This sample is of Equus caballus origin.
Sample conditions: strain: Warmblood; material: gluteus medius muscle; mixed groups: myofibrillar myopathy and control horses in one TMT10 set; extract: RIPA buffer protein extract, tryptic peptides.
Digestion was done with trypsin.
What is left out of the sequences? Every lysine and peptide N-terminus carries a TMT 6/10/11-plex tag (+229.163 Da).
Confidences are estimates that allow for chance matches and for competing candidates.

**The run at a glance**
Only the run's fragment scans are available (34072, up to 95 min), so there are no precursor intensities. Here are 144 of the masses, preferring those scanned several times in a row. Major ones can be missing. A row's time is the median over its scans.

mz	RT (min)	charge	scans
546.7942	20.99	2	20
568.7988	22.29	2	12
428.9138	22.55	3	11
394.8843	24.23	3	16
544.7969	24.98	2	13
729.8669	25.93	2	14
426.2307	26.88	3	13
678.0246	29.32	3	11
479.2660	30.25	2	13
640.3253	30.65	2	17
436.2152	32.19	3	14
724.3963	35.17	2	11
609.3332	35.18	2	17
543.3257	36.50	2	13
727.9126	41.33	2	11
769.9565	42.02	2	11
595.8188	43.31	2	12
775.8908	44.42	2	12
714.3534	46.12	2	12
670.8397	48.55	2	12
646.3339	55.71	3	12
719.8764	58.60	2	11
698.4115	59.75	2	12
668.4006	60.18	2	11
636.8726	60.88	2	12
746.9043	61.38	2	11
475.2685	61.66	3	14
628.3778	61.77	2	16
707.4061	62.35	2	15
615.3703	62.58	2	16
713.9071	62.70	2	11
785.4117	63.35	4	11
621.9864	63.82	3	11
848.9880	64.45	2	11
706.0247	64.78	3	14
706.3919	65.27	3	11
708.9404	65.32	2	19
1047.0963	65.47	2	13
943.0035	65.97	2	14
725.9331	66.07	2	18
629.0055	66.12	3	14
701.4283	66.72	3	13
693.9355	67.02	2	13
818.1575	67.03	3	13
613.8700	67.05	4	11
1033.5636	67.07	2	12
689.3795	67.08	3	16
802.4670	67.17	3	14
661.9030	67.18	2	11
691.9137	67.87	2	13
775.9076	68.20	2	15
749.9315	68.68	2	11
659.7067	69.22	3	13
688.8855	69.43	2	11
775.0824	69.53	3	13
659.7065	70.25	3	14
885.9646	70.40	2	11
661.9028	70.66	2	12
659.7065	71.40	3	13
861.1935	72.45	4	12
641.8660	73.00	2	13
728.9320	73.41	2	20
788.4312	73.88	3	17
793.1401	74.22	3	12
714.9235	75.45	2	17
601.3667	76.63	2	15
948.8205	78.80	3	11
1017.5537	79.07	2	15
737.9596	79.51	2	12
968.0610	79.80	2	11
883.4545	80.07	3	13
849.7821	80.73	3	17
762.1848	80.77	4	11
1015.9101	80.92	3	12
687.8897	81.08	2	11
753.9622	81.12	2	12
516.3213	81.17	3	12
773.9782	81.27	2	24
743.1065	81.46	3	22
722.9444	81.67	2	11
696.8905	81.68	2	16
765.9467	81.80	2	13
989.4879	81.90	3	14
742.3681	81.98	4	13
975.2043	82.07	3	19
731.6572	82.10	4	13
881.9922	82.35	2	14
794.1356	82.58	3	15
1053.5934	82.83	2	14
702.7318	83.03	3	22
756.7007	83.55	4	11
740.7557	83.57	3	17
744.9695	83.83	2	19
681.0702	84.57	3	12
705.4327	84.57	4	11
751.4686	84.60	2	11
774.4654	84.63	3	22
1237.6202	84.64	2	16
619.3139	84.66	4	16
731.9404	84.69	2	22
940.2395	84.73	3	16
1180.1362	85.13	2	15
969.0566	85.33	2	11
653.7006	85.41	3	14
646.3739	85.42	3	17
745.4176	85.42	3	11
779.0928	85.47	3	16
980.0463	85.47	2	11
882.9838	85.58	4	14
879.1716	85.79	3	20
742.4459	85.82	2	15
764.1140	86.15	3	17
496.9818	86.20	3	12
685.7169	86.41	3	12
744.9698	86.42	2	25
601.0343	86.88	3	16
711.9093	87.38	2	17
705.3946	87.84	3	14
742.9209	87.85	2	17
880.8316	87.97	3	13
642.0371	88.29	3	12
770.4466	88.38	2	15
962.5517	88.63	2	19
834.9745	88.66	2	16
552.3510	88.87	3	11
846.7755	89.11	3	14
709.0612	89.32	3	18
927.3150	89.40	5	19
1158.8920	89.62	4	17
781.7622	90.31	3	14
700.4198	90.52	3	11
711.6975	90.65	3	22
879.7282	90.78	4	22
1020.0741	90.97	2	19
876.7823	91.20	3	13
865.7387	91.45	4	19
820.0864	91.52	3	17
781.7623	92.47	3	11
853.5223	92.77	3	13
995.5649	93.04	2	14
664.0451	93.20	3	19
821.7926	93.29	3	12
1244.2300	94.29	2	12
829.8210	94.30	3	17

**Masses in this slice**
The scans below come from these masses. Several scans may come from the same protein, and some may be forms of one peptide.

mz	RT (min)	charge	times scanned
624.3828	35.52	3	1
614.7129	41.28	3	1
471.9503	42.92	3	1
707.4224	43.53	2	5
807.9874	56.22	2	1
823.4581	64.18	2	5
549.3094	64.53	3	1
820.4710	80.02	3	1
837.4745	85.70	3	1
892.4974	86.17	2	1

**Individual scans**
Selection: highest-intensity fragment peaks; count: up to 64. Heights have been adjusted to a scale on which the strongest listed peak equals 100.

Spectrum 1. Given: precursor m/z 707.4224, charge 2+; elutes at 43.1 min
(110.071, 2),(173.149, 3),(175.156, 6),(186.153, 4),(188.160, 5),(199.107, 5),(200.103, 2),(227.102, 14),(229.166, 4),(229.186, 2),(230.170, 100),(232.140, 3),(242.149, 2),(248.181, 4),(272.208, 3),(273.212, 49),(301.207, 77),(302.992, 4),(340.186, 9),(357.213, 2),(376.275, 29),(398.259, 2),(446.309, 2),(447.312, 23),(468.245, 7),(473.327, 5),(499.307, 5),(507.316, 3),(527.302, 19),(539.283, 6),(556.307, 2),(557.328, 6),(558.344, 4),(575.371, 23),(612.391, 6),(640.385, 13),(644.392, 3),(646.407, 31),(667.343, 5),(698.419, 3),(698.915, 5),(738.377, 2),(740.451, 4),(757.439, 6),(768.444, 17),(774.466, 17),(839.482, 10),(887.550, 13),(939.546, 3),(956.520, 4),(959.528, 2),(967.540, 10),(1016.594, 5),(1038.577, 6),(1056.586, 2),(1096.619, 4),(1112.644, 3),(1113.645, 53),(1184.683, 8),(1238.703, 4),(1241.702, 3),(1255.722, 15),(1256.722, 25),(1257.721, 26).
Best match: APELQAQAK
Probability: 0.99
Source protein: Apolipoprotein A-II (APOA2, P83704)
Interpreted peaks: 376.275 -> y1+, 447.312 -> y2+, 575.371 -> y3+, 646.407 -> y4+, 774.466 -> y5+, 887.550 -> y6+, 1016.594 -> y7+, 1113.645 -> y8+, 557.328 -> y8++, 301.207 -> b1+, 398.259 -> b2+, 527.302 -> b3+, 640.385 -> b4+, 768.444 -> b5+, 839.482 -> b6+, 967.540 -> b7+, 1038.577 -> b8+, 558.344 -> y3-NH3+, 757.439 -> y5-NH3+, 1096.619 -> y8-NH3+, 273.212 -> a1+, 499.307 -> a3+, 612.391 -> a4+, 740.451 -> a5+, 939.546 -> a7+, 698.419 -> prec-H2O++, 698.915 -> prec-NH3++, 199.107 -> int(PE-CO), 200.103 -> int(QA), 227.102 -> int(PE), 242.149 -> int(LQ), 340.186 -> int(PEL), 468.245 -> int(PELQ), 539.283 -> int(PELQA), 667.343 -> int(PELQAQ), 230.170 -> whole tag

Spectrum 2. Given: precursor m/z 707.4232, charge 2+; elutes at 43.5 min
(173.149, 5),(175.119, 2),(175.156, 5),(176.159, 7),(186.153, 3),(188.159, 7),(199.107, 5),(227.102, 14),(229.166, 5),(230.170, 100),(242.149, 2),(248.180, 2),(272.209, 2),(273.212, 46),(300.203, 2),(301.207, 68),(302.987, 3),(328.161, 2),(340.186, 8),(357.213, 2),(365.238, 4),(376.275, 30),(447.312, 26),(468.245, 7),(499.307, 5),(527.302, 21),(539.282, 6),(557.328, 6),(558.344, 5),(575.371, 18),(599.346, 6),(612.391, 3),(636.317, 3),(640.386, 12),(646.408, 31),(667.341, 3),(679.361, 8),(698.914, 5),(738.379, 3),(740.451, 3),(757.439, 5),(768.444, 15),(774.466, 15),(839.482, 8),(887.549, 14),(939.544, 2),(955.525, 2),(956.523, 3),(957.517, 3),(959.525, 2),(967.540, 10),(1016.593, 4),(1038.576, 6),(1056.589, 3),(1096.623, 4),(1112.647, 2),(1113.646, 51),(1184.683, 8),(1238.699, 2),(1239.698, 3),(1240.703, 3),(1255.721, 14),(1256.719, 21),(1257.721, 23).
The same precursor as scan 1 and at about the same time. Shared peaks include scan 1's y2+, y3+, y4+, y5+, y6+, y7+, y8+ and y8++.
Best match: APELQAQAK
Probability: 0.99
Source protein: Apolipoprotein A-II (APOA2, P83704)
Interpreted peaks: 376.275 -> y1+, 447.312 -> y2+, 575.371 -> y3+, 646.408 -> y4+, 774.466 -> y5+, 887.549 -> y6+, 1016.593 -> y7+, 1113.646 -> y8+, 557.328 -> y8++, 301.207 -> b1+, 527.302 -> b3+, 640.386 -> b4+, 768.444 -> b5+, 839.482 -> b6+, 967.540 -> b7+, 1038.576 -> b8+, 558.344 -> y3-NH3+, 757.439 -> y5-NH3+, 1096.623 -> y8-NH3+, 273.212 -> a1+, 499.307 -> a3+, 612.391 -> a4+, 740.451 -> a5+, 939.544 -> a7+, 698.914 -> prec-NH3++, 199.107 -> int(PE-CO), 227.102 -> int(PE), 242.149 -> int(LQ), 328.161 -> int(QAQ), 340.186 -> int(PEL), 468.245 -> int(PELQ), 539.282 -> int(PELQA), 667.341 -> int(PELQAQ), 230.170 -> whole tag

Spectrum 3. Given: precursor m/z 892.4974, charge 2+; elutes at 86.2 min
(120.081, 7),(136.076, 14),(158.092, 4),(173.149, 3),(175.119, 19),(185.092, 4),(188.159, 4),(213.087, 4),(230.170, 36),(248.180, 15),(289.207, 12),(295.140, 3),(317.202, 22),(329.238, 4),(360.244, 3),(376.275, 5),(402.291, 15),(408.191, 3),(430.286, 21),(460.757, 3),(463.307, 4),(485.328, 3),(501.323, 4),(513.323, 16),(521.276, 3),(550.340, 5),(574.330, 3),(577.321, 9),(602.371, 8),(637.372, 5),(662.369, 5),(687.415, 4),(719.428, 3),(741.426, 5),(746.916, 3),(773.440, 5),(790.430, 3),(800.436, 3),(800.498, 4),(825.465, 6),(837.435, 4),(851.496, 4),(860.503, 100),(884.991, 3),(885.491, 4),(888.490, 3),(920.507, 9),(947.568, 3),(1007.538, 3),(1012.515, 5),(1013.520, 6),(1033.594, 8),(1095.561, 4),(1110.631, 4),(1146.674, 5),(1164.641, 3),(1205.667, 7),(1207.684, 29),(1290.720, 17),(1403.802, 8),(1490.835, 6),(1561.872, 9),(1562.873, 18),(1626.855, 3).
Best match: SLM[+15.9949]PYFLLTQAVR
Probability: 0.99
Source protein: 26S proteasome non-ATPase regulatory subunit 3 (PSMD3, A0A9L0TMZ7)
Interpreted peaks: 175.119 -> y1+, 574.330 -> y5+, 687.415 -> y6+, 800.498 -> y7+, 947.568 -> y8+, 1110.631 -> y9+, 1207.684 -> y10+, 317.202 -> b1+, 430.286 -> b2+, 577.321 -> b3+, 837.435 -> b5+, 158.092 -> y1-NH3+, 1290.720 -> y11-CH4SO+, 1403.802 -> y12-CH4SO+, 513.323 -> b3-CH4SO+, 773.440 -> b5-CH4SO+, 920.507 -> b6-CH4SO+, 1033.594 -> b7-CH4SO+, 1146.674 -> b8-CH4SO+, 289.207 -> a1+, 402.291 -> a2+, 860.503 -> prec-CH4SO++, 408.191 -> int(PYF), 521.276 -> int(PYFL), 120.081 -> imm. F, 136.076 -> imm. Y, 230.170 -> whole tag

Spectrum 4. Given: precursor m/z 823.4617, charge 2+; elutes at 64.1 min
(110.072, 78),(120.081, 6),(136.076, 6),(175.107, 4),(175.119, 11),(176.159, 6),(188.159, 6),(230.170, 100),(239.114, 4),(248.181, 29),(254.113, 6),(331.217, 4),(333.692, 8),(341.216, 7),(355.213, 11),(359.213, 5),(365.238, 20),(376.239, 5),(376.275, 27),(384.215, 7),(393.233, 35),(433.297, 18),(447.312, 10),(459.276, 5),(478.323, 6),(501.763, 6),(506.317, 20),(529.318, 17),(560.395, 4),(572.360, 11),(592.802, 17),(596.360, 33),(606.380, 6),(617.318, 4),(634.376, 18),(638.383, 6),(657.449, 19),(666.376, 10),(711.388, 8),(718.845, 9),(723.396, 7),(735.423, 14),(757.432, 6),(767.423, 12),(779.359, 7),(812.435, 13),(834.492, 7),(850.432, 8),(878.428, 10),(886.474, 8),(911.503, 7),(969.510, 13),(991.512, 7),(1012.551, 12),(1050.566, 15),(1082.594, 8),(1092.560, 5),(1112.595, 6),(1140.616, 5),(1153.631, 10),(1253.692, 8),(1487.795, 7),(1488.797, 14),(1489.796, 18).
Best match: YLQTVTDYGK
Probability: 0.99
Source protein: Apolipoprotein A-II (APOA2, P83704)
Interpreted peaks: 376.275 -> y1+, 433.297 -> y2+, 596.360 -> y3+, 711.388 -> y4+, 812.435 -> y5+, 911.503 -> y6+, 1012.551 -> y7+, 1140.616 -> y8+, 1253.692 -> y9+, 393.233 -> b1+, 506.317 -> b2+, 634.376 -> b3+, 735.423 -> b4+, 834.492 -> b5+, 1050.566 -> b7+, 365.238 -> a1+, 478.323 -> a2+, 606.380 -> a3+, 136.076 -> imm. Y, 230.170 -> whole tag

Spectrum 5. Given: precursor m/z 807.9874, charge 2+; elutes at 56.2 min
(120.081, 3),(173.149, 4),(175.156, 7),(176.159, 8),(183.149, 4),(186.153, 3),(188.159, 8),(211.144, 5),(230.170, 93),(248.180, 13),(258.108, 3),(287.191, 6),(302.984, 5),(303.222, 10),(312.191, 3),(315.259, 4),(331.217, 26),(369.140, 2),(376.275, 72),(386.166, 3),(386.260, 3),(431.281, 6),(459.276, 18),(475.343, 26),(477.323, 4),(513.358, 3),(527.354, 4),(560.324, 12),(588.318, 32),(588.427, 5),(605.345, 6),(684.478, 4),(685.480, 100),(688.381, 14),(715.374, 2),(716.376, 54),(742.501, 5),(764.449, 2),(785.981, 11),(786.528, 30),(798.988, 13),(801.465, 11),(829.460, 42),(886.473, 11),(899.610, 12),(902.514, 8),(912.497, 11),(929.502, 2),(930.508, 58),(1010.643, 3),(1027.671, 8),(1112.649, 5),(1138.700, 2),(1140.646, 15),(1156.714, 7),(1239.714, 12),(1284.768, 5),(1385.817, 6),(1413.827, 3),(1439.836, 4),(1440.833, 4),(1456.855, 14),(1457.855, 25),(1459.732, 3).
Best match: TQEQLTPLVK
Probability: 0.99
Source protein: Apolipoprotein A-II (APOA2, P83704)
Interpreted peaks: 376.275 -> y1+, 475.343 -> y2+, 588.427 -> y3+, 685.480 -> y4+, 786.528 -> y5+, 899.610 -> y6+, 1027.671 -> y7+, 1156.714 -> y8+, 1284.768 -> y9+, 331.217 -> b1+, 459.276 -> b2+, 588.318 -> b3+, 716.376 -> b4+, 829.460 -> b5+, 930.508 -> b6+, 1140.646 -> b8+, 1239.714 -> b9+, 1010.643 -> y7-NH3+, 1138.700 -> y8-H2O+, 912.497 -> b6-H2O+, 303.222 -> a1+, 431.281 -> a2+, 560.324 -> a3+, 688.381 -> a4+, 801.465 -> a5+, 902.514 -> a6+, 1112.649 -> a8+, 798.988 -> prec-H2O++, 183.149 -> int(PL-CO), 211.144 -> int(PL), 258.108 -> int(QE), 312.191 -> int(LTP), 386.166 -> int(QEQ), 230.170 -> whole tag

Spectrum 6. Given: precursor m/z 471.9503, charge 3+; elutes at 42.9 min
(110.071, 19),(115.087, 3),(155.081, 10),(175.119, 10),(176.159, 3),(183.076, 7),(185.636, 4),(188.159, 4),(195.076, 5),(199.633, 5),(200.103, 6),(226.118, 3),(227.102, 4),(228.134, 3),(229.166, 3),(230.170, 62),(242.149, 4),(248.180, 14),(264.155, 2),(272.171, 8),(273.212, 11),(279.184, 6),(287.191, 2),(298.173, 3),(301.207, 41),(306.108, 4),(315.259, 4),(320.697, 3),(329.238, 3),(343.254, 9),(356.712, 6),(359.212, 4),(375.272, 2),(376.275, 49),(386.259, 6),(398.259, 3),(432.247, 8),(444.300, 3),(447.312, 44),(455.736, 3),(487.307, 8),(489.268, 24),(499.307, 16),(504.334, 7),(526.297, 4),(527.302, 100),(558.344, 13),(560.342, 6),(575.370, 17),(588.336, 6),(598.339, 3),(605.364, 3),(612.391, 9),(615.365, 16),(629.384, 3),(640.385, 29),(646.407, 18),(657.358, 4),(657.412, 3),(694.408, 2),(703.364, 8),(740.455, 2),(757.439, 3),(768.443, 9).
The same neutral mass as scan 1, in a different charge state and at about the same time. Recurring here: scan 1's b2+, b3+, b4+, b5+, y1+, y2+, y3+ and y4+.
Best match: APELQAQAK
Probability: 0.99
Source protein: Apolipoprotein A-II (APOA2, P83704)
Interpreted peaks: 376.275 -> y1+, 447.312 -> y2+, 575.370 -> y3+, 646.407 -> y4+, 301.207 -> b1+, 398.259 -> b2+, 527.302 -> b3+, 640.385 -> b4+, 768.443 -> b5+, 558.344 -> y3-NH3+, 629.384 -> y4-NH3+, 757.439 -> y5-NH3+, 273.212 -> a1+, 499.307 -> a3+, 612.391 -> a4+, 200.103 -> int(QA), 227.102 -> int(PE), 242.149 -> int(LQ), 230.170 -> whole tag

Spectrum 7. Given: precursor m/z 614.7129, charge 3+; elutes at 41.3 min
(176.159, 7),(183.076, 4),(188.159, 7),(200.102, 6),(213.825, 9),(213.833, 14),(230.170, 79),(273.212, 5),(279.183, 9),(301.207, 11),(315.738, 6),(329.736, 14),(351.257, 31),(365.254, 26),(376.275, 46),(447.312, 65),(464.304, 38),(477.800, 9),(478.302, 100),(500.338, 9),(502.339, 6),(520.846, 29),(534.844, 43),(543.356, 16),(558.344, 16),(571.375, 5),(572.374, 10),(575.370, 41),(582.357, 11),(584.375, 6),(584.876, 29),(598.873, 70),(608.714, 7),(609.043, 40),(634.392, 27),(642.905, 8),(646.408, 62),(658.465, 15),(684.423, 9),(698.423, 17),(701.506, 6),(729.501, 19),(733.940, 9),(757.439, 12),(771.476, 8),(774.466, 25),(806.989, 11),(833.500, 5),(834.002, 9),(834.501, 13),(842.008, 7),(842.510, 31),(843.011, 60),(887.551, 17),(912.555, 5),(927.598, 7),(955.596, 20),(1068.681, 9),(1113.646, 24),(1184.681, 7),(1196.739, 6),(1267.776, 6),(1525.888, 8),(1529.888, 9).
Compared with scan 2, the neutral mass is about 428.29 Da heavier. Recurring here: scan 2's b1+, y1+, y2+, y3+, y4+, y5+, y6+ and y8+. Shifted by that mass, divided by the ion's charge: scan 2's b3+ to 955.596 (b5+ here), b4+ to 1068.681 (b6+ here), b5+ to 1196.739 (b7+ here), b6+ to 1267.776 (b8+ here), y8++ to 771.476 (y10++ here).
Best match: AKAPELQAQAK
Probability: 0.99
Source protein: a variant or close relative of Apolipoprotein A-II (APOA2, P83704)
Interpreted peaks: 376.275 -> y1+, 447.312 -> y2+, 575.370 -> y3+, 646.408 -> y4+, 774.466 -> y5+, 887.551 -> y6+, 1113.646 -> y8+, 1184.681 -> y9+, 771.476 -> y10++, 301.207 -> b1+, 658.465 -> b2+, 329.736 -> b2++, 729.501 -> b3+, 365.254 -> b3++, 955.596 -> b5+, 478.302 -> b5++, 1068.681 -> b6+, 534.844 -> b6++, 1196.739 -> b7+, 598.873 -> b7++, 1267.776 -> b8+, 634.392 -> b8++, 698.423 -> b9++, 733.940 -> b10++, 558.344 -> y3-NH3+, 757.439 -> y5-NH3+, 273.212 -> a1+, 701.506 -> a3+, 927.598 -> a5+, 608.714 -> prec-H2O+++, 609.043 -> prec-NH3+++, 200.102 -> int(QA), 230.170 -> whole tag

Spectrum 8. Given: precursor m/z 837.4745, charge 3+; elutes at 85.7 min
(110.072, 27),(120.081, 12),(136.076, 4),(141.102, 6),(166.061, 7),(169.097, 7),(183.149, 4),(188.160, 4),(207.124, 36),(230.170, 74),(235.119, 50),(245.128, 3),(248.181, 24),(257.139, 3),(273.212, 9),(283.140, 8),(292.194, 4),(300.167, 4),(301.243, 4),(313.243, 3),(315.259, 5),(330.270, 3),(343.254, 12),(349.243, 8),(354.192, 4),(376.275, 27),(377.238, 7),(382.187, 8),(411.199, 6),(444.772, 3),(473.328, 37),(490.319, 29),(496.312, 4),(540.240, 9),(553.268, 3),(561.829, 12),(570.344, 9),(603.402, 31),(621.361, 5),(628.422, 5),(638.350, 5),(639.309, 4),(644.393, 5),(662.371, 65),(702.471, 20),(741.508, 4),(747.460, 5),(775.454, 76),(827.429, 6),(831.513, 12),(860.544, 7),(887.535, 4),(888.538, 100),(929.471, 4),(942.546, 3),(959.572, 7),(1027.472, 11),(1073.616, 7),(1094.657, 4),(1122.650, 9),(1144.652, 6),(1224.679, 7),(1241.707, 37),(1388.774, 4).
Best match: LFGDIIPHFPANQEVLNK
Probability: 0.99
Source protein: Adenylosuccinate synthetase isozyme 2 (ADSS2, F7BBM5)
Interpreted peaks: 376.275 -> y1+, 603.402 -> y3+, 702.471 -> y4+, 831.513 -> y5+, 959.572 -> y6+, 1073.616 -> y7+, 1144.652 -> y8+, 1241.707 -> y9+, 621.361 -> y9++, 1388.774 -> y10+, 343.254 -> b1+, 490.319 -> b2+, 662.371 -> b4+, 775.454 -> b5+, 888.538 -> b6+, 1122.650 -> b8+, 561.829 -> b8++, 942.546 -> y6-NH3+, 1224.679 -> y9-NH3+, 315.259 -> a1+, 747.460 -> a5+, 860.544 -> a6+, 1094.657 -> a8+, 141.102 -> int(PA-CO), 169.097 -> int(PA), 207.124 -> int(PH-CO), 235.119 -> int(PH), 245.128 -> int(FP), 283.140 -> int(PAN), 382.187 -> int(PHF), 411.199 -> int(PANQ), 540.240 -> int(PANQE), 639.309 -> int(PANQEV), 110.072 -> imm. H, 120.081 -> imm. F, 230.170 -> whole tag

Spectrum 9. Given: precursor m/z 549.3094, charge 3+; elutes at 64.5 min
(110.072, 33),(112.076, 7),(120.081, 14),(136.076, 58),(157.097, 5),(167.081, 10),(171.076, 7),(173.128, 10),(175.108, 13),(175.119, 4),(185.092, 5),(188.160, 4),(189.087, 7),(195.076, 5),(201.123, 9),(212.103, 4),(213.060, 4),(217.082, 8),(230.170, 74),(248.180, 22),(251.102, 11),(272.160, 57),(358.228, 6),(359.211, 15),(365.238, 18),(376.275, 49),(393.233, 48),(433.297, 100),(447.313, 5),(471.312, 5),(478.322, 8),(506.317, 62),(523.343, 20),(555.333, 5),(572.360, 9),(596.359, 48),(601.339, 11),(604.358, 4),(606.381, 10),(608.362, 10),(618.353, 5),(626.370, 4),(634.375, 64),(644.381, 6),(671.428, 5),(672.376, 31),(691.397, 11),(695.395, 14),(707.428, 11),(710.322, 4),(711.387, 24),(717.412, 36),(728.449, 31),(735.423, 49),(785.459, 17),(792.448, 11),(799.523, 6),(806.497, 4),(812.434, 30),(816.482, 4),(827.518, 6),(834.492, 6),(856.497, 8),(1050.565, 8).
The same neutral mass as scan 4, at another charge and at about the same time. The peaks in common include scan 4's b4+, b5+, b7+, y1+, y2+, y3+, y4+ and y5+.
Best match: YLQTVTDYGK
Probability: 0.99
Source protein: Apolipoprotein A-II (APOA2, P83704)
Interpreted peaks: 376.275 -> y1+, 433.297 -> y2+, 596.359 -> y3+, 711.387 -> y4+, 812.434 -> y5+, 393.233 -> b1+, 506.317 -> b2+, 634.375 -> b3+, 735.423 -> b4+, 834.492 -> b5+, 1050.565 -> b7+, 717.412 -> b4-H2O+, 816.482 -> b5-H2O+, 365.238 -> a1+, 478.322 -> a2+, 606.381 -> a3+, 707.428 -> a4+, 806.497 -> a5+, 173.128 -> int(TV-CO), 189.087 -> int(TD-CO), 201.123 -> int(TV), 217.082 -> int(TD), 136.076 -> imm. Y, 230.170 -> whole tag

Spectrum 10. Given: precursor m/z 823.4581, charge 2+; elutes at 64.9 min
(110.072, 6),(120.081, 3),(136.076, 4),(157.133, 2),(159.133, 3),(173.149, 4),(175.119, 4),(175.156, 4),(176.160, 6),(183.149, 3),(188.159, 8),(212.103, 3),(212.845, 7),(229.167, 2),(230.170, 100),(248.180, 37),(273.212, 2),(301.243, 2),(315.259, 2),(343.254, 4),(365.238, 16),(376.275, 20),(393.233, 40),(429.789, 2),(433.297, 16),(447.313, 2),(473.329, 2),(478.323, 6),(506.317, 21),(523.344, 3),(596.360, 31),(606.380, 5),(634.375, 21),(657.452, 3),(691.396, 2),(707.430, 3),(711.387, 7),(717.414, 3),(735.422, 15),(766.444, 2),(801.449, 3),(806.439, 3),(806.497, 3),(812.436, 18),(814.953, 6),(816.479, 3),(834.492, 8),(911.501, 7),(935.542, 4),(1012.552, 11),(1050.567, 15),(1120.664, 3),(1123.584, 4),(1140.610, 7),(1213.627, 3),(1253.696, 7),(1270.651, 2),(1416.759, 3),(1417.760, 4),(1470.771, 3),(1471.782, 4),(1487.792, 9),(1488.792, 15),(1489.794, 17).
The same neutral mass as scan 9, at another charge and at about the same time. The peaks in common include that scan's b4+, b5+, b7+, y1+, y2+, y3+, y4+ and y5+.
Best match: YLQTVTDYGK
Probability: 0.99
Source protein: Apolipoprotein A-II (APOA2, P83704)
Interpreted peaks: 376.275 -> y1+, 433.297 -> y2+, 596.360 -> y3+, 711.387 -> y4+, 812.436 -> y5+, 911.501 -> y6+, 1012.552 -> y7+, 1140.610 -> y8+, 1253.696 -> y9+, 393.233 -> b1+, 506.317 -> b2+, 634.375 -> b3+, 735.422 -> b4+, 834.492 -> b5+, 935.542 -> b6+, 1050.567 -> b7+, 1213.627 -> b8+, 1270.651 -> b9+, 1123.584 -> y8-NH3+, 717.414 -> b4-H2O+, 816.479 -> b5-H2O+, 365.238 -> a1+, 478.323 -> a2+, 606.380 -> a3+, 707.430 -> a4+, 806.497 -> a5+, 814.953 -> prec-NH3++, 136.076 -> imm. Y, 230.170 -> whole tag

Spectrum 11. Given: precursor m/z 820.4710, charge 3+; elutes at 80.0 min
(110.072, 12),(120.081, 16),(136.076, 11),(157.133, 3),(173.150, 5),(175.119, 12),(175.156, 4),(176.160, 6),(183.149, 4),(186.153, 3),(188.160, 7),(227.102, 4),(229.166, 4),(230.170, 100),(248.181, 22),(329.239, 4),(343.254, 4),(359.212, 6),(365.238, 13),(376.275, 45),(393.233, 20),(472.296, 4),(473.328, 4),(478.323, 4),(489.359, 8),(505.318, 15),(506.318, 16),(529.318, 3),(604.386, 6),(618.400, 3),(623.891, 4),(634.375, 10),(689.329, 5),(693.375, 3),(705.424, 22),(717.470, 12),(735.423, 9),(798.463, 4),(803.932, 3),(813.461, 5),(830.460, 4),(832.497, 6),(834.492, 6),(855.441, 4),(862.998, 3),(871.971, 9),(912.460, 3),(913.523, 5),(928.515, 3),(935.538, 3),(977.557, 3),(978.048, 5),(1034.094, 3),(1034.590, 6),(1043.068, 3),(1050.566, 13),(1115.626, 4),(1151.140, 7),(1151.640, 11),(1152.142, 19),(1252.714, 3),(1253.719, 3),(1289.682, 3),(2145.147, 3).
Compared with scan 4, the neutral mass is about 813.48 Da heavier. Shared peaks include scan 4's b1+, b2+, b3+, b4+, b5+, b7+ and y1+.
Best match: YLQTVTDYGKDLVEK
Probability: 0.99
Source protein: Apolipoprotein A-II (APOA2, P83704)
Interpreted peaks: 376.275 -> y1+, 505.318 -> y2+, 604.386 -> y3+, 717.470 -> y4+, 832.497 -> y5+, 623.891 -> y7++, 705.424 -> y8++, 813.461 -> y10++, 862.998 -> y11++, 913.523 -> y12++, 1034.094 -> y14++, 393.233 -> b1+, 506.318 -> b2+, 634.375 -> b3+, 735.423 -> b4+, 834.492 -> b5+, 935.538 -> b6+, 1050.566 -> b7+, 871.971 -> b11++, 928.515 -> b12++, 978.048 -> b13++, 365.238 -> a1+, 478.323 -> a2+, 693.375 -> int(DYGK), 136.076 -> imm. Y, 230.170 -> whole tag, 1034.590 -> y14++ isotope

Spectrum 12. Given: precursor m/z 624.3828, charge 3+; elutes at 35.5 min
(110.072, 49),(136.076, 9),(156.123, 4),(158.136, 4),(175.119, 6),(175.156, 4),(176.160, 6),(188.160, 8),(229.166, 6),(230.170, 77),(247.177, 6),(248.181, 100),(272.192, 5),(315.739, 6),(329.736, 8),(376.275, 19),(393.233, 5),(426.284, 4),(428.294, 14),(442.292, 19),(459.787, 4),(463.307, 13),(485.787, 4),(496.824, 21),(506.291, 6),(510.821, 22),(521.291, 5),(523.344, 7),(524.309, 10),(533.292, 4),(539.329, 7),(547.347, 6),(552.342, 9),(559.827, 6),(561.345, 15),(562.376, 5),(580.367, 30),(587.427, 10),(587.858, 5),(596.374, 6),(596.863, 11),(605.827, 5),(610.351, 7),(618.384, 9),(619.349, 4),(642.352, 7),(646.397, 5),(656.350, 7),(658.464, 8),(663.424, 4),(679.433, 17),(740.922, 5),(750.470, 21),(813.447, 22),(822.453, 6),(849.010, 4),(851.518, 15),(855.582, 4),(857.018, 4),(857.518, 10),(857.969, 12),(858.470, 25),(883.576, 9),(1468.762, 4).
Best match: KAPQHTAVGFK
Probability: 0.99
Source protein: 26S proteasome non-ATPase regulatory subunit 3 (PSMD3, A0A9L0TMZ7)
Interpreted peaks: 376.275 -> y1+, 523.344 -> y2+, 580.367 -> y3+, 679.433 -> y4+, 750.470 -> y5+, 851.518 -> y6+, 587.427 -> b1+, 658.464 -> b2+, 329.736 -> b2++, 883.576 -> b4+, 442.292 -> b4++, 510.821 -> b5++, 561.345 -> b6++, 596.863 -> b7++, 646.397 -> b8++, 485.787 -> y7-H2O++, 552.342 -> b6-H2O++, 587.858 -> b7-H2O++, 855.582 -> a4+, 618.384 -> prec-H2O+++, 110.072 -> imm. H, 230.170 -> whole tag

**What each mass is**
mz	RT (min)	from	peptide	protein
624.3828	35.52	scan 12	KAPQHTAVGFK	PSMD3
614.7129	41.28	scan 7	AKAPELQAQAK	a variant or close relative of APOA2
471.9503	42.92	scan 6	APELQAQAK	APOA2
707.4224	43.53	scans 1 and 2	APELQAQAK	APOA2
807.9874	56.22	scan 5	TQEQLTPLVK	APOA2
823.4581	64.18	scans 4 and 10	YLQTVTDYGK	APOA2
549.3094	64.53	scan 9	YLQTVTDYGK	APOA2
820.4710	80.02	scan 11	YLQTVTDYGKDLVEK	APOA2
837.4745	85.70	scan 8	LFGDIIPHFPANQEVLNK	ADSS2
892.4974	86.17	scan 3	SLM[+15.9949]PYFLLTQAVR	PSMD3

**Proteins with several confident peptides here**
- Scans 1, 2, 4, 5, 6, 7, 9, 10 and 11: 5 peptides of Apolipoprotein A-II (APOA2, P83704) or of its close relatives.
- Scans 3 and 12: 2 peptides of 26S proteasome non-ATPase regulatory subunit 3 (PSMD3, A0A9L0TMZ7). These scans cover residues 315-325 and 356-368 of its 584 residues.